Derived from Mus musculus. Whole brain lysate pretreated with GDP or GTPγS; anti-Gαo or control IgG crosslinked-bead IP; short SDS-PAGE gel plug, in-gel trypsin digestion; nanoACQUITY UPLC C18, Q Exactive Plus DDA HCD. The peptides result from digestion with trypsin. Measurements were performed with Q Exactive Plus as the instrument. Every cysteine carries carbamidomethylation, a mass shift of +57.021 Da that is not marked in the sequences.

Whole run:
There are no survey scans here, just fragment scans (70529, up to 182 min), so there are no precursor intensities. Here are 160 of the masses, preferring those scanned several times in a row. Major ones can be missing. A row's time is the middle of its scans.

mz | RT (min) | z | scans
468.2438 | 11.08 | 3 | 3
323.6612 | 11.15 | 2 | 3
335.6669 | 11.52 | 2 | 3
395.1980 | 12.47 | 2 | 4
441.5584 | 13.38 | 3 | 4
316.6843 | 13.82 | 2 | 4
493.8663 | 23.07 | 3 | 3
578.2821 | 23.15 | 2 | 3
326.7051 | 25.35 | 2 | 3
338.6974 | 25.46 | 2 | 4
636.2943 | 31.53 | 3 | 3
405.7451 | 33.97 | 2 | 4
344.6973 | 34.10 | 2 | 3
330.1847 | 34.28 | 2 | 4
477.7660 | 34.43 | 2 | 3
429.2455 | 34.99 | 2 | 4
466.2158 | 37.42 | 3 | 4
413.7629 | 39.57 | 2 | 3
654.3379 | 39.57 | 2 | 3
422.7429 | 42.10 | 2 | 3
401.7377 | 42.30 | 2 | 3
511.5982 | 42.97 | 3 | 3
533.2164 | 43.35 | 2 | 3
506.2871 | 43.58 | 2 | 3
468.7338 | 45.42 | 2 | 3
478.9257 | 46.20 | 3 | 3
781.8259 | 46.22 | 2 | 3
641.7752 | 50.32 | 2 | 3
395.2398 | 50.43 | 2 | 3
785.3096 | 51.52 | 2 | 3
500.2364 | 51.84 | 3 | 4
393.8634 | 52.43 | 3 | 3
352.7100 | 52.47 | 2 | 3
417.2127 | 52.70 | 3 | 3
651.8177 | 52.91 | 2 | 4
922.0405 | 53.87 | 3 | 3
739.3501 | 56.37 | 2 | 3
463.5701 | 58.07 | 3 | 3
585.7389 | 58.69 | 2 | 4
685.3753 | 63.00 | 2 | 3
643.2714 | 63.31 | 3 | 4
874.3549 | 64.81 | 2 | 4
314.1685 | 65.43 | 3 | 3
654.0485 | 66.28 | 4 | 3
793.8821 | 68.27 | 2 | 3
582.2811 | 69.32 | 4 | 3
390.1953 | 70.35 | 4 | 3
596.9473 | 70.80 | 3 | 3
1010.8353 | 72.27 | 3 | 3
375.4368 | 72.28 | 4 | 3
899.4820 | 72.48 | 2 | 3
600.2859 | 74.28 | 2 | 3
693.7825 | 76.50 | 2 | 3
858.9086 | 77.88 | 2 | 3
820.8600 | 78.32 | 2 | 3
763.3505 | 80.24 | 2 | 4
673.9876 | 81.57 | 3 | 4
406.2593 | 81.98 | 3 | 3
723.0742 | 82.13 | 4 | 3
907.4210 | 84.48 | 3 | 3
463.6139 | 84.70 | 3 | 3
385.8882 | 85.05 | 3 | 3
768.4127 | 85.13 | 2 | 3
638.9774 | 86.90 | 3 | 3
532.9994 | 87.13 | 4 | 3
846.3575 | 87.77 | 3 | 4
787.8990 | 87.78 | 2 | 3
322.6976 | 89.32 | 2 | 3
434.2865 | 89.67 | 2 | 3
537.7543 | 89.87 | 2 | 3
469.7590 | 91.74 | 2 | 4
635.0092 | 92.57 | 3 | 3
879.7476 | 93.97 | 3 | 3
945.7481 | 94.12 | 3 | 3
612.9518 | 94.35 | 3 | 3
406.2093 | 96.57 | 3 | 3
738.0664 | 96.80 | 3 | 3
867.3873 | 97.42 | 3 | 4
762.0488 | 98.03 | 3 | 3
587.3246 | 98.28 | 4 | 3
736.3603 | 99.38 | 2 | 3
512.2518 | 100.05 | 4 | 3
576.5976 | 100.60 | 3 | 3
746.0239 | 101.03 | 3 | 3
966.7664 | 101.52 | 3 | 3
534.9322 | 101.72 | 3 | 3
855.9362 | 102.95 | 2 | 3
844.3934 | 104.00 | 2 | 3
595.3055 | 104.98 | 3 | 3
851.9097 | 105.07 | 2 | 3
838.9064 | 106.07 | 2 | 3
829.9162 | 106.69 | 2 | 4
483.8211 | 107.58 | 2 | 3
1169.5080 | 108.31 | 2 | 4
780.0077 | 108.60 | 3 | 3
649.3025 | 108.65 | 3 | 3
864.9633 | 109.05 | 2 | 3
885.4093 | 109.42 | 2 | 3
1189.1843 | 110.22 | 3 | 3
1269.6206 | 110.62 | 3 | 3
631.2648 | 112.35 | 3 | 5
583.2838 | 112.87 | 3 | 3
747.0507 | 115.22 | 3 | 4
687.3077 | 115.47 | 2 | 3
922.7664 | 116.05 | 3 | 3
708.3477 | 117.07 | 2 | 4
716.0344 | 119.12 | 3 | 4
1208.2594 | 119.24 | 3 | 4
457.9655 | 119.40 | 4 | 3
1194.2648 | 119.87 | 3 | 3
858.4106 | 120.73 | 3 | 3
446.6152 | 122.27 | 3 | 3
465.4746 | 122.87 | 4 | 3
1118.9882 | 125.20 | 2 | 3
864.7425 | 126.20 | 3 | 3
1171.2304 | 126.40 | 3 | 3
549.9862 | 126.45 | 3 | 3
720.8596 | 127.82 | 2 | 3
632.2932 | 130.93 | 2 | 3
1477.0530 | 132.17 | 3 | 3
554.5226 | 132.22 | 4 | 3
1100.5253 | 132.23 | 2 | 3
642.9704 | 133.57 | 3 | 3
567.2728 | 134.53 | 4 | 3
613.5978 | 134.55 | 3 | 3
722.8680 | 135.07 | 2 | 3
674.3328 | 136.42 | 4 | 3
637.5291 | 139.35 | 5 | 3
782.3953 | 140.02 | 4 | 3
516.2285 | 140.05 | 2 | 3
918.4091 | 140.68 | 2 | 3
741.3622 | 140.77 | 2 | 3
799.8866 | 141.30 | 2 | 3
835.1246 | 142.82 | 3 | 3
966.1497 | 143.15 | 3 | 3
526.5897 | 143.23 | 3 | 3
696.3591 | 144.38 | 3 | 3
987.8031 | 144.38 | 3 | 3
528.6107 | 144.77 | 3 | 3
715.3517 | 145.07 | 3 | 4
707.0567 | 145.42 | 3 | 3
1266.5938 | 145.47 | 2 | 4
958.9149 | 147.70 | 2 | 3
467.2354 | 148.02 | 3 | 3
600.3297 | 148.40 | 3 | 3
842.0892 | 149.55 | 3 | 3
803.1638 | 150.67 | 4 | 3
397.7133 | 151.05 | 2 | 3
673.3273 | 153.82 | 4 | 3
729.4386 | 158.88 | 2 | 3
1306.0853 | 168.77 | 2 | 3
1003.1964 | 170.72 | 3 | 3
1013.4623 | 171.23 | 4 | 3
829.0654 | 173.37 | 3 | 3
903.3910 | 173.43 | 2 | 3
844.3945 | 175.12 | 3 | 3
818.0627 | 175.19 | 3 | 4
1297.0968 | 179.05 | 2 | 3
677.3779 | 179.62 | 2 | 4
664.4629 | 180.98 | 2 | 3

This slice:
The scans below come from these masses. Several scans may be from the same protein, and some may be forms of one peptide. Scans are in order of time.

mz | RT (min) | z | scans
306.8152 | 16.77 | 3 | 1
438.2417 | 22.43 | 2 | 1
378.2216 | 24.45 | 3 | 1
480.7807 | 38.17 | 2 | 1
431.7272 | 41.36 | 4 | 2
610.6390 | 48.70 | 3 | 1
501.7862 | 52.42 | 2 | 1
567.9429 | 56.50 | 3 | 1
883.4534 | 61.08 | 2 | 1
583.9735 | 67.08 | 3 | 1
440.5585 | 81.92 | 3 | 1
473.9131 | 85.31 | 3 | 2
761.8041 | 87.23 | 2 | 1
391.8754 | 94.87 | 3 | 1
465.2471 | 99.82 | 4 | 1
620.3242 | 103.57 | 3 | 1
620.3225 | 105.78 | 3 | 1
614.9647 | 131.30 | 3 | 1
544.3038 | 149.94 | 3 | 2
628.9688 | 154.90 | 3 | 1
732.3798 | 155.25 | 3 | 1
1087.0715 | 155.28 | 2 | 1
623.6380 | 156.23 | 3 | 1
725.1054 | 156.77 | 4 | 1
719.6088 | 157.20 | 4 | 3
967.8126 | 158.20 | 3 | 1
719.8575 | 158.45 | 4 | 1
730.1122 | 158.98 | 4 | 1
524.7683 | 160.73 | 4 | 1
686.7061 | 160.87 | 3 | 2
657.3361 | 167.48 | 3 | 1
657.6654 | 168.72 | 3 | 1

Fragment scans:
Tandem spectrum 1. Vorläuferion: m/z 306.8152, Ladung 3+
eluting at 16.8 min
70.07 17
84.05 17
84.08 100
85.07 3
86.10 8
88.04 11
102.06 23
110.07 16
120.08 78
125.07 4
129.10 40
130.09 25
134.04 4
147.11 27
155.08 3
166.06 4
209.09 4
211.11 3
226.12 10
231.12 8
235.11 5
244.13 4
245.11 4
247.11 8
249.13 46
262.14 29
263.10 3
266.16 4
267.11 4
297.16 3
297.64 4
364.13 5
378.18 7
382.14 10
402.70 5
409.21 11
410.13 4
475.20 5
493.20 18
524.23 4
Fragment ions:
m/z 147.11: y1
m/z 262.14: y2
m/z 409.21: y3
m/z 524.23: y4
m/z 266.16: b2
m/z 129.10: y1-H2O
m/z 130.09: y1-NH3
m/z 244.13: y2-H2O
m/z 245.11: y2-NH3
m/z 249.13: b2-NH3
m/z 125.07: b2-NH3++
m/z 378.18: b3-NH3
m/z 493.20: b4-NH3
m/z 247.11: b4-NH3++
m/z 235.11: int(DF-CO)
m/z 263.10: int(DF)
m/z 267.11: int(HE)
m/z 364.13: int(HED-H2O)
m/z 382.14: int(HED)
m/z 84.05: immonium E-H2O
m/z 84.08: immonium K-NH3
m/z 88.04: immonium D
m/z 102.06: immonium E
m/z 110.07: immonium H
m/z 120.08: immonium F
Putative peptide: KHEDFDK - very strong
Protein: Spectrin alpha chain, non-erythrocytic 1 (Sptan1, P16546)

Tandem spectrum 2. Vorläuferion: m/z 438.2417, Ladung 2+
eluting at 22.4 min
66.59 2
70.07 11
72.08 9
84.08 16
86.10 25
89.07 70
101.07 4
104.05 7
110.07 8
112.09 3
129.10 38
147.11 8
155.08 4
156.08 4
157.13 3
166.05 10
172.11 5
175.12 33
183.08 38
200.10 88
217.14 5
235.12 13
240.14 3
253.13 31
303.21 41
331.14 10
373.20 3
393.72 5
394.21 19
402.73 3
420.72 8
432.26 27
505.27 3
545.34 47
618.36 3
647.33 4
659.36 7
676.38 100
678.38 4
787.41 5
Fragment ions:
m/z 175.12: y1
m/z 303.21: y2
m/z 432.26: y3
m/z 545.34: y4
m/z 676.38: y5
m/z 402.73: y6++
m/z 200.10: b2
m/z 331.14: b3
m/z 659.36: y5-NH3
m/z 787.41: y6-NH3
m/z 393.72: y6-H2O++
m/z 394.21: y6-NH3++
m/z 183.08: b2-NH3
m/z 172.11: a2
m/z 84.08: immonium K-NH3
m/z 86.10: immonium L/I
m/z 101.07: immonium Q
m/z 104.05: immonium M
m/z 112.09: immonium R-NH3
Putative peptide: AQMIEKR - very strong
Protein: Spectrin alpha chain, non-erythrocytic 1 (Sptan1, P16546)

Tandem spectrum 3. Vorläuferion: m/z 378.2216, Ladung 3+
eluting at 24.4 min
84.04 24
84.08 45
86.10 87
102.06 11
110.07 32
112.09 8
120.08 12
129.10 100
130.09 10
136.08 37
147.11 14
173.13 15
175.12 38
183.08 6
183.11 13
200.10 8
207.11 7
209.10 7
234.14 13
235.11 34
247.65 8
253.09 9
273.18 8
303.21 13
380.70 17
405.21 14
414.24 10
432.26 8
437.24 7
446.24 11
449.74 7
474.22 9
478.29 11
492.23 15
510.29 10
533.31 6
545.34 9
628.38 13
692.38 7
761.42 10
Against scan 2, the neutral mass is about 257.17 Da heavier. The peaks in common include scan 2's y1, y2, y3 and y4.
Fragment ions:
m/z 175.12: y1
m/z 303.21: y2
m/z 432.26: y3
m/z 545.34: y4
m/z 273.18: y4++
m/z 692.38: y5
m/z 446.24: y7++
m/z 510.29: y8++
m/z 414.24: y3-H2O
m/z 628.38: y5-CH4SO
m/z 437.24: y7-H2O++
m/z 478.29: y8-CH4SO++
m/z 84.04: immonium E-H2O
m/z 84.08: immonium K-NH3
m/z 86.10: immonium L/I
m/z 102.06: immonium E
m/z 112.09: immonium R-NH3
Putative peptide: LKAQM[+15.9949]IEKR - very strong
Protein: Spectrin alpha chain, non-erythrocytic 1 (Sptan1, P16546)

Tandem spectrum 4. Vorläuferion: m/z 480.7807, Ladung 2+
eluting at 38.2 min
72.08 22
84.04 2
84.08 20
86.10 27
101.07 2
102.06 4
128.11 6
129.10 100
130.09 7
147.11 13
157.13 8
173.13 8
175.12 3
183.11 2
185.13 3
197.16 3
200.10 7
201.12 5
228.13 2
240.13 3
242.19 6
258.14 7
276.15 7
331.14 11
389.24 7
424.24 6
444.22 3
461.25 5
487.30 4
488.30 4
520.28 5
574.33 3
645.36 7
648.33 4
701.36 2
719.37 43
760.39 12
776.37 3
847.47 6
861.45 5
Fragment ions:
m/z 147.11: y1
m/z 276.15: y2
m/z 389.24: y3
m/z 520.28: y4
m/z 648.33: y5
m/z 719.37: y6
m/z 847.47: y7
m/z 424.24: y7++
m/z 242.19: b2
m/z 129.10: y1-H2O
m/z 130.09: y1-NH3
m/z 258.14: y2-H2O
m/z 701.36: y6-H2O
m/z 331.14: int(AQM)
m/z 444.22: int(AQMI)
m/z 84.04: immonium E-H2O
m/z 84.08: immonium K-NH3
m/z 86.10: immonium L/I
m/z 101.07: immonium Q
m/z 102.06: immonium E
Putative peptide: LKAQMIEK - very strong
Protein: Spectrin alpha chain, non-erythrocytic 1 (Sptan1, P16546)

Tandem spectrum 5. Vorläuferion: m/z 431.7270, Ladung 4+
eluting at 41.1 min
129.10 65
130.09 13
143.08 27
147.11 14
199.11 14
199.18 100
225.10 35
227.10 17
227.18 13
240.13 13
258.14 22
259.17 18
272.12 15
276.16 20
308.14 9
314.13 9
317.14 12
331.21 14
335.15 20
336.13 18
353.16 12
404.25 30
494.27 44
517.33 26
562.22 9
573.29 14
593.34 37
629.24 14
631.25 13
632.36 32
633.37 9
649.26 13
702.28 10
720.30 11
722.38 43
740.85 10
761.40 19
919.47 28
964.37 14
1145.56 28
Fragment ions:
m/z 147.11: y1
m/z 276.16: y2
m/z 404.25: y3
m/z 517.33: y4
m/z 259.17: y4++
m/z 632.36: y5
m/z 761.40: y6
m/z 919.47: y8
m/z 1145.56: y10
m/z 573.29: y10++
m/z 227.18: b2
m/z 129.10: y1-H2O
m/z 130.09: y1-NH3
m/z 258.14: y2-H2O
m/z 740.85: y13-NH3++
m/z 199.18: a2
m/z 199.11: int(PE-CO)
m/z 225.10: int(SH)
m/z 227.10: int(PE)
m/z 314.13: int(PES)
m/z 335.15: int(QSH-H2O)
m/z 353.16: int(QSH)
m/z 629.24: int(PESAED)
Putative peptide: LIQSHPESAEDLKEK - very strong
Protein: Spectrin alpha chain, non-erythrocytic 1 (Sptan1, P16546)

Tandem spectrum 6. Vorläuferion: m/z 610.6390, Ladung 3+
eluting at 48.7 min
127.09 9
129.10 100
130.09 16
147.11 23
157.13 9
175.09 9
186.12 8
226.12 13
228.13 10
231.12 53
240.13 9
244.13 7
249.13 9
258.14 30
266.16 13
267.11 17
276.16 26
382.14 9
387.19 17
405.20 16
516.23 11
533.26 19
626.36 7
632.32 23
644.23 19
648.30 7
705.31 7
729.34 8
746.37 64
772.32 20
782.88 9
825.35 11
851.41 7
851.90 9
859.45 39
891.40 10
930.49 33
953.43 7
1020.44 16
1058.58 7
Fragment ions:
m/z 147.11: y1
m/z 276.16: y2
m/z 405.20: y3
m/z 533.26: y4
m/z 632.32: y5
m/z 746.37: y6
m/z 859.45: y7
m/z 930.49: y8
m/z 1058.58: y9
m/z 782.88: y13++
m/z 851.41: y14++
m/z 266.16: b2
m/z 772.32: b6
m/z 129.10: y1-H2O
m/z 130.09: y1-NH3
m/z 258.14: y2-H2O
m/z 387.19: y3-H2O
m/z 516.23: y4-NH3
m/z 729.34: y6-NH3
m/z 249.13: b2-NH3
m/z 228.13: int(IN)
m/z 244.13: int(DK)
m/z 267.11: int(HE)
m/z 382.14: int(HED)
m/z 851.90: y14++ isotope
Putative peptide: KHEDFDKAINVQEEK - very strong
Protein: Spectrin alpha chain, non-erythrocytic 1 (Sptan1, P16546)

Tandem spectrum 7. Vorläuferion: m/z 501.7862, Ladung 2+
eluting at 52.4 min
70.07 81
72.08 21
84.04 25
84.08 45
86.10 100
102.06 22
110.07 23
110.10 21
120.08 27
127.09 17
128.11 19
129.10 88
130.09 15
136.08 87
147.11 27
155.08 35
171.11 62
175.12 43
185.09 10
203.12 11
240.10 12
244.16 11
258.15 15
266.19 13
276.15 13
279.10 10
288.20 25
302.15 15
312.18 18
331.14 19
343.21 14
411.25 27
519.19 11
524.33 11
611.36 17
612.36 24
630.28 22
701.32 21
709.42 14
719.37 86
Fragment ions:
m/z 147.11: y1
m/z 276.15: y2
m/z 719.37: y6
m/z 129.10: y1-H2O
m/z 130.09: y1-NH3
m/z 258.15: y2-H2O
m/z 266.19: b2-H2O
m/z 709.42: b6-H2O
m/z 128.11: a1
m/z 331.14: int(AQM)
m/z 84.04: immonium E-H2O
m/z 84.08: immonium K-NH3
m/z 86.10: immonium L/I
m/z 102.06: immonium E
Putative peptide: [+42.0106]-LKAQMIEK - very weak
Protein: Spectrin alpha chain, non-erythrocytic 1 (Sptan1, P16546), if the peptide is right

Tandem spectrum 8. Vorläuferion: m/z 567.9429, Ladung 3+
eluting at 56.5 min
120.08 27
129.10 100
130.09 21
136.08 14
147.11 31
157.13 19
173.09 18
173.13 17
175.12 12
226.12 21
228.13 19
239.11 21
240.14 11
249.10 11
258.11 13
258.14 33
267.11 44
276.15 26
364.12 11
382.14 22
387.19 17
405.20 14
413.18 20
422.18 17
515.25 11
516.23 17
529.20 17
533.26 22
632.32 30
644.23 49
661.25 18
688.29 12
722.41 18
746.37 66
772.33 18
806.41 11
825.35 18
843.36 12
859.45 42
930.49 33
Against scan 6, this peptide measures about 128.09 Da lighter. Shared peaks include that scan's y1, y2, y3, y4, y5, y6, y7 and y8. Shifted by that mass: that scan's b6 to 644.23 (b5 here).
Fragment ions:
m/z 147.11: y1
m/z 276.15: y2
m/z 405.20: y3
m/z 533.26: y4
m/z 632.32: y5
m/z 746.37: y6
m/z 859.45: y7
m/z 930.49: y8
m/z 267.11: b2
m/z 382.14: b3
m/z 529.20: b4
m/z 644.23: b5
m/z 772.33: b6
m/z 843.36: b7
m/z 422.18: b7++
m/z 129.10: y1-H2O
m/z 130.09: y1-NH3
m/z 258.14: y2-H2O
m/z 387.19: y3-H2O
m/z 515.25: y4-H2O
m/z 516.23: y4-NH3
m/z 249.10: b2-H2O
m/z 364.12: b3-H2O
m/z 825.35: b7-H2O
m/z 413.18: b7-H2O++
m/z 239.11: a2
m/z 228.13: int(IN)
m/z 258.11: int(QE)
m/z 120.08: immonium F
Putative peptide: HEDFDKAINVQEEK - very strong
Protein: Spectrin alpha chain, non-erythrocytic 1 (Sptan1, P16546)

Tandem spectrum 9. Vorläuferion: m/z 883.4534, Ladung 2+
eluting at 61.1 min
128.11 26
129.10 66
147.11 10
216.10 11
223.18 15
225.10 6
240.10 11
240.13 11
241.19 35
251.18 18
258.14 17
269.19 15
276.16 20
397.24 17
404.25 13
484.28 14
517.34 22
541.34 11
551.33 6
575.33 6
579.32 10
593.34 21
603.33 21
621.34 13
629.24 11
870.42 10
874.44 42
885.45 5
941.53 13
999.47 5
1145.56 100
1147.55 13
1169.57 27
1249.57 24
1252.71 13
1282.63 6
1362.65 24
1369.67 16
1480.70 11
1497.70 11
Relative to scan 5, the neutral mass is about 42.01 Da heavier. Recurring here: that scan's y1, y2, y3, y4 and y10. Moved by the same mass: scan 5's b2 to 269.19.
Fragment ions:
m/z 147.11: y1
m/z 276.16: y2
m/z 404.25: y3
m/z 517.34: y4
m/z 1145.56: y10
m/z 1282.63: y11
m/z 1369.67: y12
m/z 1497.70: y13
m/z 269.19: b2
m/z 397.24: b3
m/z 484.28: b4
m/z 621.34: b5
m/z 1249.57: b11
m/z 1362.65: b12
m/z 129.10: y1-H2O
m/z 258.14: y2-H2O
m/z 1480.70: y13-NH3
m/z 251.18: b2-H2O
m/z 603.33: b5-H2O
m/z 128.11: a1
m/z 241.19: a2
m/z 593.34: a5
m/z 874.44: p-H2O++
m/z 216.10: int(QS)
m/z 225.10: int(SH)
m/z 629.24: int(PESAED)
Putative peptide: [+42.0106]-LIQSHPESAEDLKEK - strong
Protein: Spectrin alpha chain, non-erythrocytic 1 (Sptan1, P16546)

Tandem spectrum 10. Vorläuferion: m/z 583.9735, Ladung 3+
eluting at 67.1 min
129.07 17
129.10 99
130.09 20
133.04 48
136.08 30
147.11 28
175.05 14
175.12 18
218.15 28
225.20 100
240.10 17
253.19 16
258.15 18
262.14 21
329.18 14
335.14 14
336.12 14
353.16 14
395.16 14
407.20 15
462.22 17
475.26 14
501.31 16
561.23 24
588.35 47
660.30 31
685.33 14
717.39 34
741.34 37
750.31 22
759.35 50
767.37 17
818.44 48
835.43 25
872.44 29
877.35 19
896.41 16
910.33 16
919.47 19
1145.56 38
Fragment ions:
m/z 147.11: y1
m/z 919.47: y8
m/z 1145.56: y10
m/z 685.33: y12++
m/z 253.19: b2
m/z 129.10: y1-H2O
m/z 130.09: y1-NH3
m/z 258.15: y2-H2O
m/z 225.20: a2
m/z 329.18: int(IQS)
m/z 335.14: int(QSH-H2O)
m/z 353.16: int(QSH)
Putative peptide: [+26.0157]-LIQSHPESAEDLKEK - very weak
Protein: Spectrin alpha chain, non-erythrocytic 1 (Sptan1, P16546), if the peptide is right

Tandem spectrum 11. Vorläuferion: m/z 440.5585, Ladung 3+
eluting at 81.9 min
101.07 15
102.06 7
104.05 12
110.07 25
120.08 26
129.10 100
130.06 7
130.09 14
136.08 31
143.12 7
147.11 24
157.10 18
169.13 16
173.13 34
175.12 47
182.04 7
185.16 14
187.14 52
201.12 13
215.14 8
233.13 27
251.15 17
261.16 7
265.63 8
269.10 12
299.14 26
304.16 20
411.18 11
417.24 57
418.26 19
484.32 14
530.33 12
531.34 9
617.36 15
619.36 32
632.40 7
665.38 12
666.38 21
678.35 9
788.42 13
Fragment ions:
m/z 175.12: y1
m/z 304.16: y2
m/z 417.24: y3
m/z 530.33: y4
m/z 617.36: y5
m/z 788.42: y7
m/z 157.10: b2
m/z 129.10: a2
m/z 102.06: immonium E
m/z 104.05: immonium M
Putative peptide: GVIDM[+15.9949]GNSLIER - very strong
Protein: Spectrin alpha chain, non-erythrocytic 1 (Sptan1, P16546)

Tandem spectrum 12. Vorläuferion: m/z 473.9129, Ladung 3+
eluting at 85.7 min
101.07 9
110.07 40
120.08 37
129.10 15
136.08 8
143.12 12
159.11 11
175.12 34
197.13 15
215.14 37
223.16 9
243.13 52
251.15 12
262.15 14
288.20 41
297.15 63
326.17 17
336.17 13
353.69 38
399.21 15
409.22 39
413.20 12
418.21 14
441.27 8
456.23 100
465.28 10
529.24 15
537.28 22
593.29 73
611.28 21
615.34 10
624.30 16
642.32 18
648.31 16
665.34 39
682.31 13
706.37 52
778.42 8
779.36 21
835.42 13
Fragment ions:
m/z 175.12: y1
m/z 262.15: y2
m/z 409.22: y3
m/z 537.28: y4
m/z 665.34: y5
m/z 778.42: y6
m/z 197.13: b2
m/z 326.17: b3
m/z 413.20: b4
m/z 648.31: y5-NH3
m/z 624.30: b6-H2O
m/z 101.07: immonium Q
m/z 120.08: immonium F
Putative peptide: [+26.0157]-LGESQTLQQFSR - strong
Protein: Spectrin alpha chain, non-erythrocytic 1 (Sptan1, P16546)

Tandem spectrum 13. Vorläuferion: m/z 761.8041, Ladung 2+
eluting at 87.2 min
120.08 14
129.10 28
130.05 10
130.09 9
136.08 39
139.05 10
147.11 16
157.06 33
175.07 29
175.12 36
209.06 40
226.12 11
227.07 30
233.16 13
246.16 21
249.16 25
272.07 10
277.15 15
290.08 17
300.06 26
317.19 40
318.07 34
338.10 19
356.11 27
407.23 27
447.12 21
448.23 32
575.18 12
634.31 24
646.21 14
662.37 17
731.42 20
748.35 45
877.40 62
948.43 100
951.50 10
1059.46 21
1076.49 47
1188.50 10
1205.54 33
Fragment ions:
m/z 175.12: y1
m/z 246.16: y2
m/z 317.19: y3
m/z 448.23: y4
m/z 634.31: y5
m/z 748.35: y6
m/z 877.40: y7
m/z 948.43: y8
m/z 1076.49: y9
m/z 1205.54: y10
m/z 318.07: b2
m/z 447.12: b3
m/z 575.18: b4
m/z 646.21: b5
m/z 1059.46: y9-NH3
m/z 1188.50: y10-NH3
m/z 300.06: b2-H2O
m/z 130.05: a1
m/z 290.08: a2
Putative peptide: [+42.0106]-DCEQAENWMAAR - strong
Protein: Spectrin alpha chain, non-erythrocytic 1 (Sptan1, P16546)

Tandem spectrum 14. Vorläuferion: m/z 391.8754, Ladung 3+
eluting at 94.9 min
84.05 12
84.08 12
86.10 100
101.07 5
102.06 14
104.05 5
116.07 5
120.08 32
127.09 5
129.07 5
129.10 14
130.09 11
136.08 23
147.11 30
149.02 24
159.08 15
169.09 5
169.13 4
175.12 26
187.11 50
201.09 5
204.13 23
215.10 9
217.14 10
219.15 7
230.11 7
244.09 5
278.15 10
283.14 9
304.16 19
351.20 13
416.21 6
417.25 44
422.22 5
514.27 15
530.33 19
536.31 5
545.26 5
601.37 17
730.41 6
Fragment ions:
m/z 175.12: y1
m/z 304.16: y2
m/z 417.25: y3
m/z 530.33: y4
m/z 601.37: y5
m/z 730.41: y6
m/z 215.10: b2
m/z 187.11: a2
m/z 101.07: int(GA-CO)
m/z 129.07: int(GA)
m/z 159.08: int(TG)
m/z 201.09: int(AE)
m/z 230.11: int(TGA)
m/z 84.05: immonium E-H2O
m/z 86.10: immonium L/I
m/z 102.06: immonium E
Putative peptide: DVTGAEALLER - very strong
Protein: Spectrin alpha chain, non-erythrocytic 1 (Sptan1, P16546)

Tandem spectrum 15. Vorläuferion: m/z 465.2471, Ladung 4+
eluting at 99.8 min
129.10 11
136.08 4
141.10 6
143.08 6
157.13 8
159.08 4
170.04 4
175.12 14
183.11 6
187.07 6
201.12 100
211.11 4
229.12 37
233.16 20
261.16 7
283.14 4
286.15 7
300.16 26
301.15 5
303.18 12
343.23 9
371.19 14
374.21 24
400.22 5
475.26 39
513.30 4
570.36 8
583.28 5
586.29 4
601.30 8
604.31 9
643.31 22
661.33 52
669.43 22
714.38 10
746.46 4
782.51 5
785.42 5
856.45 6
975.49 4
Fragment ions:
m/z 175.12: y1
m/z 303.18: y2
m/z 374.21: y3
m/z 475.26: y4
m/z 604.31: y5
m/z 661.33: y6
m/z 975.49: y9
m/z 229.12: b2
m/z 300.16: b3
m/z 371.19: b4
m/z 286.15: y2-NH3
m/z 586.29: y5-H2O
m/z 643.31: y6-H2O
m/z 211.11: b2-H2O
m/z 201.12: a2
m/z 143.08: int(AA)
m/z 159.08: int(GE-CO)
m/z 187.07: int(GE)
m/z 400.22: int(GDKV)
Putative peptide: DLAALGDKVNSLGETAQR - very strong
Protein: Spectrin alpha chain, non-erythrocytic 1 (Sptan1, P16546)
Probable second peptide in the scan: FLVLNPVK, charge 2, m/z 465.29; its peaks: b2 261.16, y3 343.23, y5 570.36, y6 669.43, y7 782.51

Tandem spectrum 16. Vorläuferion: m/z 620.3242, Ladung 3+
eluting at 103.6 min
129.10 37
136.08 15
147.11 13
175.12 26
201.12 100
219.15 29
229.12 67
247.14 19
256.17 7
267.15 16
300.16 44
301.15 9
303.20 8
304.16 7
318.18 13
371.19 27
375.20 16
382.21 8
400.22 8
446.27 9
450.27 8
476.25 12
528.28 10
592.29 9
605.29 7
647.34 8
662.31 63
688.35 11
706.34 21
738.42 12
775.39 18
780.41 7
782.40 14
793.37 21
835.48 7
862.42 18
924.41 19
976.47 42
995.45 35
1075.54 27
Compared with scan 15, this peptide measures about 0.99 Da heavier. Shared peaks include scan 15's b2, b3, b4 and y1. Moved by the same mass: scan 15's y2 to 304.16, y3 to 375.20, y4 to 476.25, y5 to 605.29, y6 to 662.31.
Fragment ions:
m/z 175.12: y1
m/z 304.16: y2
m/z 375.20: y3
m/z 476.25: y4
m/z 605.29: y5
m/z 662.31: y6
m/z 775.39: y7
m/z 862.42: y8
m/z 976.47: y9
m/z 1075.54: y10
m/z 688.35: y13++
m/z 780.41: y15++
m/z 229.12: b2
m/z 300.16: b3
m/z 371.19: b4
m/z 201.12: a2
m/z 256.17: int(LAA)
m/z 400.22: int(GDKV)
Putative peptide: DLAALGDKVNSLGETAQ[+0.9840]R - very strong
Protein: Spectrin alpha chain, non-erythrocytic 1 (Sptan1, P16546)

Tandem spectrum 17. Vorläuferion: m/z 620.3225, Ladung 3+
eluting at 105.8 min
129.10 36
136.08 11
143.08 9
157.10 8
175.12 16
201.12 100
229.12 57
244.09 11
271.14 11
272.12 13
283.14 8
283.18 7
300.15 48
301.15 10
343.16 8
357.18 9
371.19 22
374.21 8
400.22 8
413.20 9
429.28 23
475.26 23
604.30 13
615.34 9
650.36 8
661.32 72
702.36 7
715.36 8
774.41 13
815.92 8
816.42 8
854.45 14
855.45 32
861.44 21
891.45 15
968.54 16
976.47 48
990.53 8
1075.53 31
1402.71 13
Same precursor as scan 16, but 2 min later. A modification may sit on another residue here, which would move the fragments between the two sites. The peaks in common include scan 16's b2, b3, b4, y1, y9 and y10.
Fragment ions:
m/z 175.12: y1
m/z 374.21: y3
m/z 475.26: y4
m/z 604.30: y5
m/z 661.32: y6
m/z 774.41: y7
m/z 861.44: y8
m/z 976.47: y9
m/z 1075.53: y10
m/z 815.92: y16++
m/z 229.12: b2
m/z 300.15: b3
m/z 371.19: b4
m/z 201.12: a2
m/z 143.08: int(AA)
m/z 301.15: int(GDK)
m/z 357.18: int(ALGD)
m/z 400.22: int(GDKV)
m/z 816.42: y16++ isotope
Putative peptide: DLAALGDKVN[+0.9840]SLGETAQR - very strong
Protein: Spectrin alpha chain, non-erythrocytic 1 (Sptan1, P16546)

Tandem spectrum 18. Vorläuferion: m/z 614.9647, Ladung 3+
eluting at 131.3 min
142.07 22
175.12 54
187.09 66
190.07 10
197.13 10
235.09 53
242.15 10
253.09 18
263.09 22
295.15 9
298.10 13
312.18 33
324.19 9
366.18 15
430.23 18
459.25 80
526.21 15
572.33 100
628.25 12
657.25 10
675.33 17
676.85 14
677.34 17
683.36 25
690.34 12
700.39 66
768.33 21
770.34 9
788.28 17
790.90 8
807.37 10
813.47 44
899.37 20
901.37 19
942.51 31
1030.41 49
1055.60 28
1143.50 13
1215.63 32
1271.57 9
Fragment ions:
m/z 175.12: y1
m/z 312.18: y2
m/z 459.25: y3
m/z 572.33: y4
m/z 700.39: y5
m/z 813.47: y6
m/z 942.51: y7
m/z 1055.60: y8
m/z 1215.63: y9
m/z 676.85: y10++
m/z 790.90: y12++
m/z 263.09: b2
m/z 628.25: b5
m/z 788.28: b6
m/z 901.37: b7
m/z 1030.41: b8
m/z 1143.50: b9
m/z 295.15: y2-NH3
m/z 683.36: y5-NH3
m/z 235.09: a2
m/z 242.15: int(LQ)
m/z 253.09: int(DH)
m/z 298.10: int(HC)
m/z 366.18: int(LDH)
m/z 526.21: int(LDHC)
Putative peptide: MMLDHCLELQLFHR - very strong
Protein: Spectrin alpha chain, non-erythrocytic 1 (Sptan1, P16546)

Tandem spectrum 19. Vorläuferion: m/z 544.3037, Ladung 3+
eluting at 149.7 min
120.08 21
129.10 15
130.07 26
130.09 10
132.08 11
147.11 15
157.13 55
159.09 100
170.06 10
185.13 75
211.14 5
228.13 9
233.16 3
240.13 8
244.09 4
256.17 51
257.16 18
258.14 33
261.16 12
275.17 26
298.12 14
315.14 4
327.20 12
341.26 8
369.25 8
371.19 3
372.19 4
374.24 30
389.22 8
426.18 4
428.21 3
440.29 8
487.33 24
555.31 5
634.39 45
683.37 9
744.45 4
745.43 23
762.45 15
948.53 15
Fragment ions:
m/z 147.11: y1
m/z 275.17: y2
m/z 374.24: y3
m/z 487.33: y4
m/z 634.39: y5
m/z 762.45: y6
m/z 948.53: y7
m/z 185.13: b2
m/z 256.17: b3
m/z 369.25: b4
m/z 440.29: b5
m/z 555.31: b6
m/z 683.37: b7
m/z 129.10: y1-H2O
m/z 130.09: y1-NH3
m/z 257.16: y2-H2O
m/z 258.14: y2-NH3
m/z 745.43: y6-NH3
m/z 157.13: a2
m/z 341.26: a4
m/z 228.13: int(VQ)
m/z 233.16: int(FL-CO)
m/z 244.09: int(DQ)
m/z 261.16: int(FL)
m/z 327.20: int(AALA)
m/z 371.19: int(ALAD)
m/z 389.22: int(QFL)
m/z 428.21: int(LADQ)
m/z 120.08: immonium F
m/z 159.09: immonium W
Putative peptide: LAALADQWQFLVQK - very strong
Protein: Spectrin alpha chain, non-erythrocytic 1 (Sptan1, P16546)

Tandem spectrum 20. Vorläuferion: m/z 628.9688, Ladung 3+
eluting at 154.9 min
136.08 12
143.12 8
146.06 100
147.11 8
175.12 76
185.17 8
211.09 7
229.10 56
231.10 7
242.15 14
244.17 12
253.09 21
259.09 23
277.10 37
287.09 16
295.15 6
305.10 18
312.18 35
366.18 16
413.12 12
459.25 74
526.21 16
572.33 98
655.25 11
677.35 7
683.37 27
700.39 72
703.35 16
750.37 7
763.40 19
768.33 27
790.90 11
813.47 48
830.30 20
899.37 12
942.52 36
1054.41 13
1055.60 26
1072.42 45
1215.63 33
Fragment ions:
m/z 175.12: y1
m/z 312.18: y2
m/z 459.25: y3
m/z 572.33: y4
m/z 700.39: y5
m/z 813.47: y6
m/z 942.52: y7
m/z 1055.60: y8
m/z 1215.63: y9
m/z 790.90: y12++
m/z 305.10: b2
m/z 830.30: b6
m/z 1072.42: b8
m/z 295.15: y2-NH3
m/z 683.37: y5-NH3
m/z 287.09: b2-H2O
m/z 1054.41: b8-H2O
m/z 146.06: a1
m/z 277.10: a2
m/z 242.15: int(LQ)
m/z 253.09: int(DH)
m/z 366.18: int(LDH)
m/z 413.12: int(DHC)
m/z 526.21: int(LDHC)
Putative peptide: [+26.0157]-M[+15.9949]MLDHCLELQLFHR - weak / [+26.0157]-MM[+15.9949]LDHCLELQLFHR - weak
The site of the modification is ambiguous.
Protein: Spectrin alpha chain, non-erythrocytic 1 (Sptan1, P16546)

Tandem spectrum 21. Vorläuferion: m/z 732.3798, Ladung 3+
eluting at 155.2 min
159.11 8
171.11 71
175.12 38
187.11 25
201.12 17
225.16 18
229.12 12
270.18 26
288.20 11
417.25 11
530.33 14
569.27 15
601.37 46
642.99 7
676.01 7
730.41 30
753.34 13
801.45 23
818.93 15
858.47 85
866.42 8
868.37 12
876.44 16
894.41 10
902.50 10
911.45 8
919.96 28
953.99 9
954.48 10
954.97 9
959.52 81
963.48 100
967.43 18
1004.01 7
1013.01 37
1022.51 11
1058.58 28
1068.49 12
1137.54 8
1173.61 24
Relative to scan 14, the neutral mass is about 1021.51 Da heavier. The peaks in common include that scan's y1, y3, y4, y5 and y6.
Fragment ions:
m/z 175.12: y1
m/z 417.25: y3
m/z 530.33: y4
m/z 601.37: y5
m/z 730.41: y6
m/z 801.45: y7
m/z 858.47: y8
m/z 959.52: y9
m/z 1058.58: y10
m/z 1173.61: y11
m/z 818.93: y15++
m/z 876.44: y16++
m/z 919.96: y17++
m/z 963.48: y18++
m/z 1013.01: y19++
m/z 171.11: b2
m/z 270.18: b3
m/z 894.41: b9
m/z 1022.51: b10
m/z 1137.54: b11
m/z 569.27: b11++
m/z 911.45: y17-NH3++
m/z 954.48: y18-H2O++
m/z 954.97: y18-NH3++
m/z 1004.01: y19-H2O++
m/z 866.42: a9
m/z 159.11: int(VS-CO)
m/z 187.11: int(VS)
m/z 201.12: int(VT)
Putative peptide: GLVSSDELAKDVTGAEALLER, carrying a sodium ion in place of a proton (+21.982 Da) at an undetermined site - strong
Protein: Spectrin alpha chain, non-erythrocytic 1 (Sptan1, P16546)

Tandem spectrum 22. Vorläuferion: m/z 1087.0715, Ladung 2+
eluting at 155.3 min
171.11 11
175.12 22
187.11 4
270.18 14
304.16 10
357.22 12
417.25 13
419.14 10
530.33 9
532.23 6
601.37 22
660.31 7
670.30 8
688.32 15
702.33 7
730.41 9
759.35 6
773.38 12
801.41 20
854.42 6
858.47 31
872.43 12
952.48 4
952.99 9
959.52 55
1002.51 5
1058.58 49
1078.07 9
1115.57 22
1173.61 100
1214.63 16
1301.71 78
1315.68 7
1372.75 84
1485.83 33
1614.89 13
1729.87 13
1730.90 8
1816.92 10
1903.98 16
Relative to scan 21, the neutral mass is about 21.99 Da lighter. Shared peaks include scan 21's y3, y4, y5, y6, y8, y9, y10 and y11. Moved by the same mass, divided by the ion's charge: that scan's b9 to 872.43, b11 to 1115.57, y18++ to 952.48.
Fragment ions:
m/z 175.12: y1
m/z 304.16: y2
m/z 417.25: y3
m/z 530.33: y4
m/z 601.37: y5
m/z 730.41: y6
m/z 858.47: y8
m/z 959.52: y9
m/z 1058.58: y10
m/z 1173.61: y11
m/z 1301.71: y12
m/z 1372.75: y13
m/z 1485.83: y14
m/z 1816.92: y17
m/z 1903.98: y18
m/z 952.48: y18++
m/z 171.11: b2
m/z 270.18: b3
m/z 357.22: b4
m/z 688.32: b7
m/z 872.43: b9
m/z 1115.57: b11
m/z 1214.63: b12
m/z 1315.68: b13
m/z 670.30: b7-H2O
m/z 854.42: b9-H2O
m/z 1078.07: p-H2O++
m/z 187.11: int(VS)
m/z 419.14: int(SSDE)
Putative peptide: GLVSSDELAKDVTGAEALLER - very strong
Protein: Spectrin alpha chain, non-erythrocytic 1 (Sptan1, P16546)

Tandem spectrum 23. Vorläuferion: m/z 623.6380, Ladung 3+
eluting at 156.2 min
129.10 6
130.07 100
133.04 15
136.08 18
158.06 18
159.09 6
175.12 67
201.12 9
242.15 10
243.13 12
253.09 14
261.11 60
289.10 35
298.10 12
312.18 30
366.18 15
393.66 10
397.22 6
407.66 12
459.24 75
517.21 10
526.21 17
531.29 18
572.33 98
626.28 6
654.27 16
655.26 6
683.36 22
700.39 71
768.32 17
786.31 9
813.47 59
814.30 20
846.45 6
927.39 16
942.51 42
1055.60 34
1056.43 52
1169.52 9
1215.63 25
Compared with scan 18, this peptide measures about 26.02 Da heavier. Recurring here: that scan's y2, y3, y4, y5, y6, y7, y8 and y9. Moved by the same mass: scan 18's b2 to 289.10, b5 to 654.27, b6 to 814.30, b7 to 927.39, b8 to 1056.43.
Fragment ions:
m/z 175.12: y1
m/z 312.18: y2
m/z 459.24: y3
m/z 572.33: y4
m/z 700.39: y5
m/z 813.47: y6
m/z 942.51: y7
m/z 1055.60: y8
m/z 1215.63: y9
m/z 158.06: b1
m/z 289.10: b2
m/z 517.21: b4
m/z 654.27: b5
m/z 814.30: b6
m/z 407.66: b6++
m/z 927.39: b7
m/z 1056.43: b8
m/z 1169.52: b9
m/z 683.36: y5-NH3
m/z 130.07: a1
m/z 261.11: a2
m/z 626.28: a5
m/z 786.31: a6
m/z 242.15: int(LQ)
m/z 243.13: int(LE)
m/z 253.09: int(DH)
m/z 298.10: int(HC)
m/z 366.18: int(LDH)
m/z 526.21: int(LDHC)
m/z 133.04: immonium C(cam)
Putative peptide: [+26.0157]-MMLDHCLELQLFHR - strong
Protein: Spectrin alpha chain, non-erythrocytic 1 (Sptan1, P16546)

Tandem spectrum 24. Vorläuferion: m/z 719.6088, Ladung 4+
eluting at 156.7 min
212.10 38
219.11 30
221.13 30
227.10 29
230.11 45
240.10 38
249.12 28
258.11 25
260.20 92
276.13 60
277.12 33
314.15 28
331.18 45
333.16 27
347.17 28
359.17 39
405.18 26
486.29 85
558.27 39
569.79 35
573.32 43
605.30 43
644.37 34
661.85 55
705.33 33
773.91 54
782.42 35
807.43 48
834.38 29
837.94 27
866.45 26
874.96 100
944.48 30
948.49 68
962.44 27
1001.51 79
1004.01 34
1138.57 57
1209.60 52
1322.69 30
Fragment ions:
m/z 260.20: y2
m/z 486.29: y4
m/z 573.32: y5
m/z 644.37: y6
m/z 807.43: y7
m/z 944.48: y8
m/z 1001.51: y9
m/z 1138.57: y10
m/z 569.79: y10++
m/z 1209.60: y11
m/z 605.30: y11++
m/z 1322.69: y12
m/z 661.85: y12++
m/z 782.42: y14++
m/z 874.96: y16++
m/z 948.49: y17++
m/z 230.11: b3
m/z 773.91: y14-NH3++
m/z 837.94: y15-NH3++
m/z 866.45: y16-NH3++
m/z 1004.01: y18-NH3++
m/z 212.10: b3-H2O
m/z 359.17: b4-H2O
m/z 558.27: b6-H2O
m/z 705.33: b7-H2O
m/z 834.38: b8-H2O
m/z 962.44: b9-H2O
m/z 219.11: int(AF)
m/z 221.13: int(TF-CO)
m/z 227.10: int(PE)
m/z 240.10: int(EQ-H2O)
m/z 249.12: int(TF)
m/z 258.11: int(EQ)
m/z 276.13: int(FQ)
m/z 277.12: int(FE)
m/z 314.15: int(GQQ)
m/z 333.16: int(QFG)
m/z 347.17: int(FQA)
m/z 405.18: int(FEQ)
Putative peptide: AGTFQAFEQFGQQLLAHGHYASPEIK - very strong
Protein: Spectrin alpha chain, non-erythrocytic 1 (Sptan1, P16546)

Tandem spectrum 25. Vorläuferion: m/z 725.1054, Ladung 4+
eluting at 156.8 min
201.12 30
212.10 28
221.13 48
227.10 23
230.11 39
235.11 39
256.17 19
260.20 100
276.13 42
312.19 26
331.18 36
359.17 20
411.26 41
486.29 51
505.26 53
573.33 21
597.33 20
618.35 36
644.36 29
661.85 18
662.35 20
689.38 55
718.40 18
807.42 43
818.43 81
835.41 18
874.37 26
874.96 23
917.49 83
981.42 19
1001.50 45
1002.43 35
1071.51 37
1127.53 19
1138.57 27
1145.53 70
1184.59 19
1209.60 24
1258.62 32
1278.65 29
Compared with scan 24, this peptide measures about 21.99 Da heavier. The peaks in common include scan 24's y5, y6, y7, y9, y10, y11, y12++ and y16++.
Fragment ions:
m/z 260.20: y2
m/z 486.29: y4
m/z 573.33: y5
m/z 644.36: y6
m/z 807.42: y7
m/z 1001.50: y9
m/z 1138.57: y10
m/z 1209.60: y11
m/z 661.85: y12++
m/z 718.40: y13++
m/z 874.96: y16++
m/z 230.11: b3
m/z 874.37: b8
m/z 1002.43: b9
m/z 1127.53: b20++
m/z 212.10: b3-H2O
m/z 359.17: b4-H2O
m/z 662.35: y12++ isotope
Putative peptide: AGTFQAFEQFGQQLLAHGHYASPEIK with a sodium ion in place of a proton (+21.982 Da); the site is not settled - strong
Protein: Spectrin alpha chain, non-erythrocytic 1 (Sptan1, P16546)

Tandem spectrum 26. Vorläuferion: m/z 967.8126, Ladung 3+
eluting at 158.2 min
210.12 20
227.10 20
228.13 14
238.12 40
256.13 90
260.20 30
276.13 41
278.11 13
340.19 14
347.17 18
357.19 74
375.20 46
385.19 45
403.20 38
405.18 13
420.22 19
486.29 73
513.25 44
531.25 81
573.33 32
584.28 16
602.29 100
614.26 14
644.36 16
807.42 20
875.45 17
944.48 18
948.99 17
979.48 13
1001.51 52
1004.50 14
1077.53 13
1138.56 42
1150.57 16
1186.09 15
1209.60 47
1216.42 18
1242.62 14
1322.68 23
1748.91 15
Compared with scan 24, the neutral mass is about 26.01 Da heavier. The peaks in common include that scan's y5, y6, y7, y8, y9, y10, y11 and y12. Shifted by that mass: that scan's b3 to 256.13.
Fragment ions:
m/z 260.20: y2
m/z 486.29: y4
m/z 573.33: y5
m/z 644.36: y6
m/z 807.42: y7
m/z 944.48: y8
m/z 1001.51: y9
m/z 1138.56: y10
m/z 1209.60: y11
m/z 1322.68: y12
m/z 1748.91: y16
m/z 1150.57: y20++
m/z 1186.09: y21++
m/z 256.13: b3
m/z 403.20: b4
m/z 531.25: b5
m/z 602.29: b6
m/z 979.48: b18++
m/z 238.12: b3-H2O
m/z 385.19: b4-H2O
m/z 513.25: b5-H2O
m/z 584.28: b6-H2O
m/z 228.13: a3
m/z 375.20: a4
m/z 227.10: int(PE)
m/z 276.13: int(FQ)
m/z 340.19: int(PEI)
m/z 347.17: int(FQA)
m/z 405.18: int(FEQ)
Putative peptide: [+26.0157]-AGTFQAFEQFGQQLLAHGHYASPEIK - strong
Protein: Spectrin alpha chain, non-erythrocytic 1 (Sptan1, P16546)

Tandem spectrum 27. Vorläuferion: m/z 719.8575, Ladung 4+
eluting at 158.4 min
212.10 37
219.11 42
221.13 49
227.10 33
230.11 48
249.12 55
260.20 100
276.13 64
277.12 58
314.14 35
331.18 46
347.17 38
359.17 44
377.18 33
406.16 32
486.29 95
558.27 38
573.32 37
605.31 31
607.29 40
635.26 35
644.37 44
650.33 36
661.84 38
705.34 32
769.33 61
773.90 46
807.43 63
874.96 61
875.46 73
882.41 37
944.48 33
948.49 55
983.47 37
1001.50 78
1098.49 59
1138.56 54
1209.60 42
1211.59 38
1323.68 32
Fragment ions:
m/z 260.20: y2
m/z 486.29: y4
m/z 573.32: y5
m/z 644.37: y6
m/z 807.43: y7
m/z 944.48: y8
m/z 1001.50: y9
m/z 1138.56: y10
m/z 1209.60: y11
m/z 661.84: y12++
m/z 874.96: y16++
m/z 948.49: y17++
m/z 230.11: b3
m/z 377.18: b4
m/z 773.90: y14-NH3++
m/z 212.10: b3-H2O
m/z 359.17: b4-H2O
m/z 558.27: b6-H2O
m/z 705.34: b7-H2O
m/z 219.11: int(AF)
m/z 221.13: int(TF-CO)
m/z 227.10: int(PE)
m/z 249.12: int(TF)
m/z 276.13: int(FQ)
m/z 277.12: int(FE)
m/z 347.17: int(FQA)
m/z 875.46: y16++ isotope
Putative peptide: AGTFQAFEQFGQQLLAHGHYASPEIK with an M+1 precursor - moderate / AGTFQAFEQ[+0.9840]FGQQLLAHGHYASPEIK - very weak
The 1 Da shift has two readings: isotope or deamidation.
Protein: Spectrin alpha chain, non-erythrocytic 1 (Sptan1, P16546)

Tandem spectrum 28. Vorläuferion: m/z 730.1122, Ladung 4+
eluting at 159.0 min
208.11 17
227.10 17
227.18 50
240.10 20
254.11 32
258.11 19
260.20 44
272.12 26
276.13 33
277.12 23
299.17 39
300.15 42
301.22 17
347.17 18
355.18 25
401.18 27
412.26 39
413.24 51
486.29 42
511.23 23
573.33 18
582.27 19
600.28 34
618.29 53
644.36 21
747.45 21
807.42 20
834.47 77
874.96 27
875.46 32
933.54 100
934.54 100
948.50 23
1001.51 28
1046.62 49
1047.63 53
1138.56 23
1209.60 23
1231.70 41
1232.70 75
Fragment ions:
m/z 260.20: y2
m/z 486.29: y4
m/z 573.33: y5
m/z 644.36: y6
m/z 807.42: y7
m/z 1001.51: y9
m/z 1138.56: y10
m/z 1209.60: y11
m/z 874.96: y16++
m/z 948.50: y17++
m/z 272.12: b3
m/z 618.29: b6
m/z 254.11: b3-H2O
m/z 401.18: b4-H2O
m/z 600.28: b6-H2O
m/z 347.17: int(FQA)
m/z 875.46: y16++ isotope
Putative peptide: [+42.0106]-AGTFQAFEQFGQQLLAHGHYASPEIK - weak
Protein: Spectrin alpha chain, non-erythrocytic 1 (Sptan1, P16546), if the peptide is right

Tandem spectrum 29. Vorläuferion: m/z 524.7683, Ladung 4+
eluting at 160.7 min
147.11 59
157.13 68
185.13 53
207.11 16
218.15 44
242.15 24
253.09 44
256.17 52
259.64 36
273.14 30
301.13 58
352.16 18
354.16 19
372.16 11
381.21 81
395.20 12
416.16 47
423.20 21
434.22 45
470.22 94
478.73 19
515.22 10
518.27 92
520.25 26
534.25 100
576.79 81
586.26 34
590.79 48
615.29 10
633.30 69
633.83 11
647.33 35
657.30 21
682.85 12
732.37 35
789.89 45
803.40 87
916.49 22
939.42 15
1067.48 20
Fragment ions:
m/z 147.11: y1
m/z 218.15: y2
m/z 381.21: y3
m/z 518.27: y4
m/z 259.64: y4++
m/z 633.30: y5
m/z 732.37: y6
m/z 803.40: y7
m/z 916.49: y8
m/z 185.13: b2
m/z 256.17: b3
m/z 939.42: b9
m/z 1067.48: b10
m/z 615.29: y5-H2O
m/z 157.13: a2
m/z 242.15: int(LQ)
m/z 253.09: int(DH)
m/z 273.14: int(HY-CO)
m/z 301.13: int(HY)
m/z 372.16: int(HYA)
m/z 416.16: int(DHY)
m/z 423.20: int(AVDH)
m/z 515.22: int(VDHY)
Putative peptide: IAALQAFADQLIAVDHYAK with a calcium ion in place of two protons (+37.947 Da); the site is not settled - strong
Protein: Spectrin alpha chain, non-erythrocytic 1 (Sptan1, P16546)

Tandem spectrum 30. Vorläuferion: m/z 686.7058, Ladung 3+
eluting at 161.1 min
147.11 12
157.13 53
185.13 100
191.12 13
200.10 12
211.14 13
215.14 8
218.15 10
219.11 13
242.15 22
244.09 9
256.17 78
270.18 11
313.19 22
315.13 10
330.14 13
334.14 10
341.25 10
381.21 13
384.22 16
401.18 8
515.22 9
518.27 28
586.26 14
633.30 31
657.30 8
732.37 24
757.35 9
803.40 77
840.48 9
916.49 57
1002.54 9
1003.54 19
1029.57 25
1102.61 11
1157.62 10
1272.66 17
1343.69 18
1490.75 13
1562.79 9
Relative to scan 29, this peptide measures about 37.95 Da lighter. Shared peaks include scan 29's y1, y2, y3, y4, y5, y6, y7 and y8.
Fragment ions:
m/z 147.11: y1
m/z 218.15: y2
m/z 381.21: y3
m/z 518.27: y4
m/z 633.30: y5
m/z 732.37: y6
m/z 803.40: y7
m/z 916.49: y8
m/z 1029.57: y9
m/z 1157.62: y10
m/z 1272.66: y11
m/z 1343.69: y12
m/z 1490.75: y13
m/z 185.13: b2
m/z 256.17: b3
m/z 157.13: a2
m/z 191.12: int(AF-CO)
m/z 200.10: int(QA)
m/z 219.11: int(AF)
m/z 242.15: int(LQ)
m/z 244.09: int(DQ)
m/z 313.19: int(ALQ)
m/z 315.13: int(ADQ)
m/z 334.14: int(FAD)
m/z 384.22: int(AALQ)
m/z 515.22: int(VDHY)
Putative peptide: IAALQAFADQLIAVDHYAK - very strong
Protein: Spectrin alpha chain, non-erythrocytic 1 (Sptan1, P16546)

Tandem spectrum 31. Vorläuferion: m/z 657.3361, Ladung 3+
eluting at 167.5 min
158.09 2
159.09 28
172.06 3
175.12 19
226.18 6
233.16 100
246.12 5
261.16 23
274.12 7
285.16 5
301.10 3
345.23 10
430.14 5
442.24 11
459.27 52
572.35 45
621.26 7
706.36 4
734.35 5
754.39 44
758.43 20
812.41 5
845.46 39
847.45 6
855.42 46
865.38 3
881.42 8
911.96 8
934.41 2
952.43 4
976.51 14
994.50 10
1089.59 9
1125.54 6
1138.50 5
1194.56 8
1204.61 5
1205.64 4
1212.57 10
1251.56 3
Fragment ions:
m/z 175.12: y1
m/z 345.23: y3
m/z 459.27: y4
m/z 572.35: y5
m/z 758.43: y6
m/z 845.46: y7
m/z 976.51: y8
m/z 1089.59: y9
m/z 1204.61: y10
m/z 754.39: y12++
m/z 855.42: y14++
m/z 911.96: y15++
m/z 261.16: b2
m/z 881.42: b7
m/z 994.50: b8
m/z 1125.54: b9
m/z 1212.57: b10
m/z 158.09: y1-NH3
m/z 442.24: y4-NH3
m/z 1194.56: b10-H2O
m/z 233.16: a2
m/z 246.12: int(SW-CO)
m/z 274.12: int(SW)
m/z 285.16: int(ING)
m/z 159.09: immonium W
Putative peptide: FLSDFRDLMSWINGIR - very strong
Protein: Spectrin alpha chain, non-erythrocytic 1 (Sptan1, P16546)

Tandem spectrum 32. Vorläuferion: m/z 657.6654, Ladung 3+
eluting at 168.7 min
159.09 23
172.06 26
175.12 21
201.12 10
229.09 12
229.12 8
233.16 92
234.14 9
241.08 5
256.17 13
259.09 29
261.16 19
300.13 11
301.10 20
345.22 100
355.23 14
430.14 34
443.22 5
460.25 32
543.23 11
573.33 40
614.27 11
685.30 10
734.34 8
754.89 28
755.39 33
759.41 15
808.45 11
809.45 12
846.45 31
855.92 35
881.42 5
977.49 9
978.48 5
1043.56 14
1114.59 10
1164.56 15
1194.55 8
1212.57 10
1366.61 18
Against scan 31, the neutral mass is about 0.99 Da heavier. The peaks in common include scan 31's b2, b7, b10, y1 and y3. Moved by the same mass: that scan's y4 to 460.25, y5 to 573.33, y6 to 759.41, y7 to 846.45, y8 to 977.49.
Fragment ions:
m/z 175.12: y1
m/z 345.22: y3
m/z 460.25: y4
m/z 573.33: y5
m/z 759.41: y6
m/z 846.45: y7
m/z 977.49: y8
m/z 754.89: y12++
m/z 855.92: y14++
m/z 261.16: b2
m/z 881.42: b7
m/z 1212.57: b10
m/z 443.22: y4-NH3
m/z 1194.55: b10-H2O
m/z 233.16: a2
m/z 201.12: int(LS)
m/z 229.12: int(DL)
m/z 159.09: immonium W
m/z 755.39: y12++ isotope
Putative peptide: FLSDFRDLMSWIN[+0.9840]GIR - very strong
Protein: Spectrin alpha chain, non-erythrocytic 1 (Sptan1, P16546)

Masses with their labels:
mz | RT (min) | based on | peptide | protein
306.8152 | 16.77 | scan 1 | KHEDFDK | Sptan1
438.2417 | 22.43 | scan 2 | AQMIEKR | Sptan1
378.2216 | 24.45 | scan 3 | LKAQM[+15.9949]IEKR | Sptan1
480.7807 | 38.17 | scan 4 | LKAQMIEK | Sptan1
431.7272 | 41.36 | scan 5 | LIQSHPESAEDLKEK | Sptan1
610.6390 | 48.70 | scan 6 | KHEDFDKAINVQEEK | Sptan1
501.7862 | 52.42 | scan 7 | [+42.0106]-LKAQMIEK (only a guess) | Sptan1, if the peptide is right
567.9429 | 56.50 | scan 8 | HEDFDKAINVQEEK | Sptan1
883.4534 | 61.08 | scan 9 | [+42.0106]-LIQSHPESAEDLKEK | Sptan1
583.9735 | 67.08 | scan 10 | [+26.0157]-LIQSHPESAEDLKEK (only a guess) | Sptan1, if the peptide is right
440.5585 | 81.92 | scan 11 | GVIDM[+15.9949]GNSLIER | Sptan1
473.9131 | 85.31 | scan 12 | [+26.0157]-LGESQTLQQFSR | Sptan1
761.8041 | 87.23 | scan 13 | [+42.0106]-DCEQAENWMAAR | Sptan1
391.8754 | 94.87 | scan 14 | DVTGAEALLER | Sptan1
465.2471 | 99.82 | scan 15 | DLAALGDKVNSLGETAQR | Sptan1
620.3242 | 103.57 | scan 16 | DLAALGDKVNSLGETAQ[+0.9840]R | Sptan1
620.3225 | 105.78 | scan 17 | DLAALGDKVN[+0.9840]SLGETAQR | Sptan1
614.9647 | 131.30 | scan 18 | MMLDHCLELQLFHR | Sptan1
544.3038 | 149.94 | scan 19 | LAALADQWQFLVQK | Sptan1
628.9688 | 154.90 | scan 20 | [+26.0157]-M[+15.9949]MLDHCLELQLFHR (site uncertain) | Sptan1
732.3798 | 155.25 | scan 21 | GLVSSDELAKDVTGAEALLER + a sodium ion in place of a proton (+21.982 Da) (site open) | Sptan1
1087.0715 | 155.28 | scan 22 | GLVSSDELAKDVTGAEALLER | Sptan1
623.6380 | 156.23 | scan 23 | [+26.0157]-MMLDHCLELQLFHR | Sptan1
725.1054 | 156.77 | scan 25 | AGTFQAFEQFGQQLLAHGHYASPEIK with a sodium ion in place of a proton (+21.982 Da); the site is not settled | Sptan1
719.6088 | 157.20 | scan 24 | AGTFQAFEQFGQQLLAHGHYASPEIK | Sptan1
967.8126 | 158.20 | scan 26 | [+26.0157]-AGTFQAFEQFGQQLLAHGHYASPEIK | Sptan1
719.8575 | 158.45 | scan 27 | AGTFQAFEQFGQQLLAHGHYASPEIK with an M+1 precursor (uncertain) | Sptan1
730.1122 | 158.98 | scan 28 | [+42.0106]-AGTFQAFEQFGQQLLAHGHYASPEIK (only a guess) | Sptan1, if the peptide is right
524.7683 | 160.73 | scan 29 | IAALQAFADQLIAVDHYAK and a calcium ion in place of two protons (+37.947 Da), position not fixed by the fragments | Sptan1
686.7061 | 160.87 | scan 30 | IAALQAFADQLIAVDHYAK | Sptan1
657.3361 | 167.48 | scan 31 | FLSDFRDLMSWINGIR | Sptan1
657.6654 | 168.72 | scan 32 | FLSDFRDLMSWIN[+0.9840]GIR | Sptan1

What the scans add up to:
- Scans 1, 2, 3, 4, 5, 6, 8, 9, 11, 12, 13, 14, 15, 16, 17, 18, 19, 20, 21, 22, 23, 24, 25, 26, 27, 29, 30, 31 and 32: 18 peptides of Spectrin alpha chain, non-erythrocytic 1 (Sptan1, P16546). These scans cover residues 1281-1313, 1344-1380, 1392-1417, 1439-1464, 1486-1519, 1536-1544, 1547-1558, 1608-1619 and 1633-1646 of its 2472 residues. Scans 7, 10 and 28 may belong here too.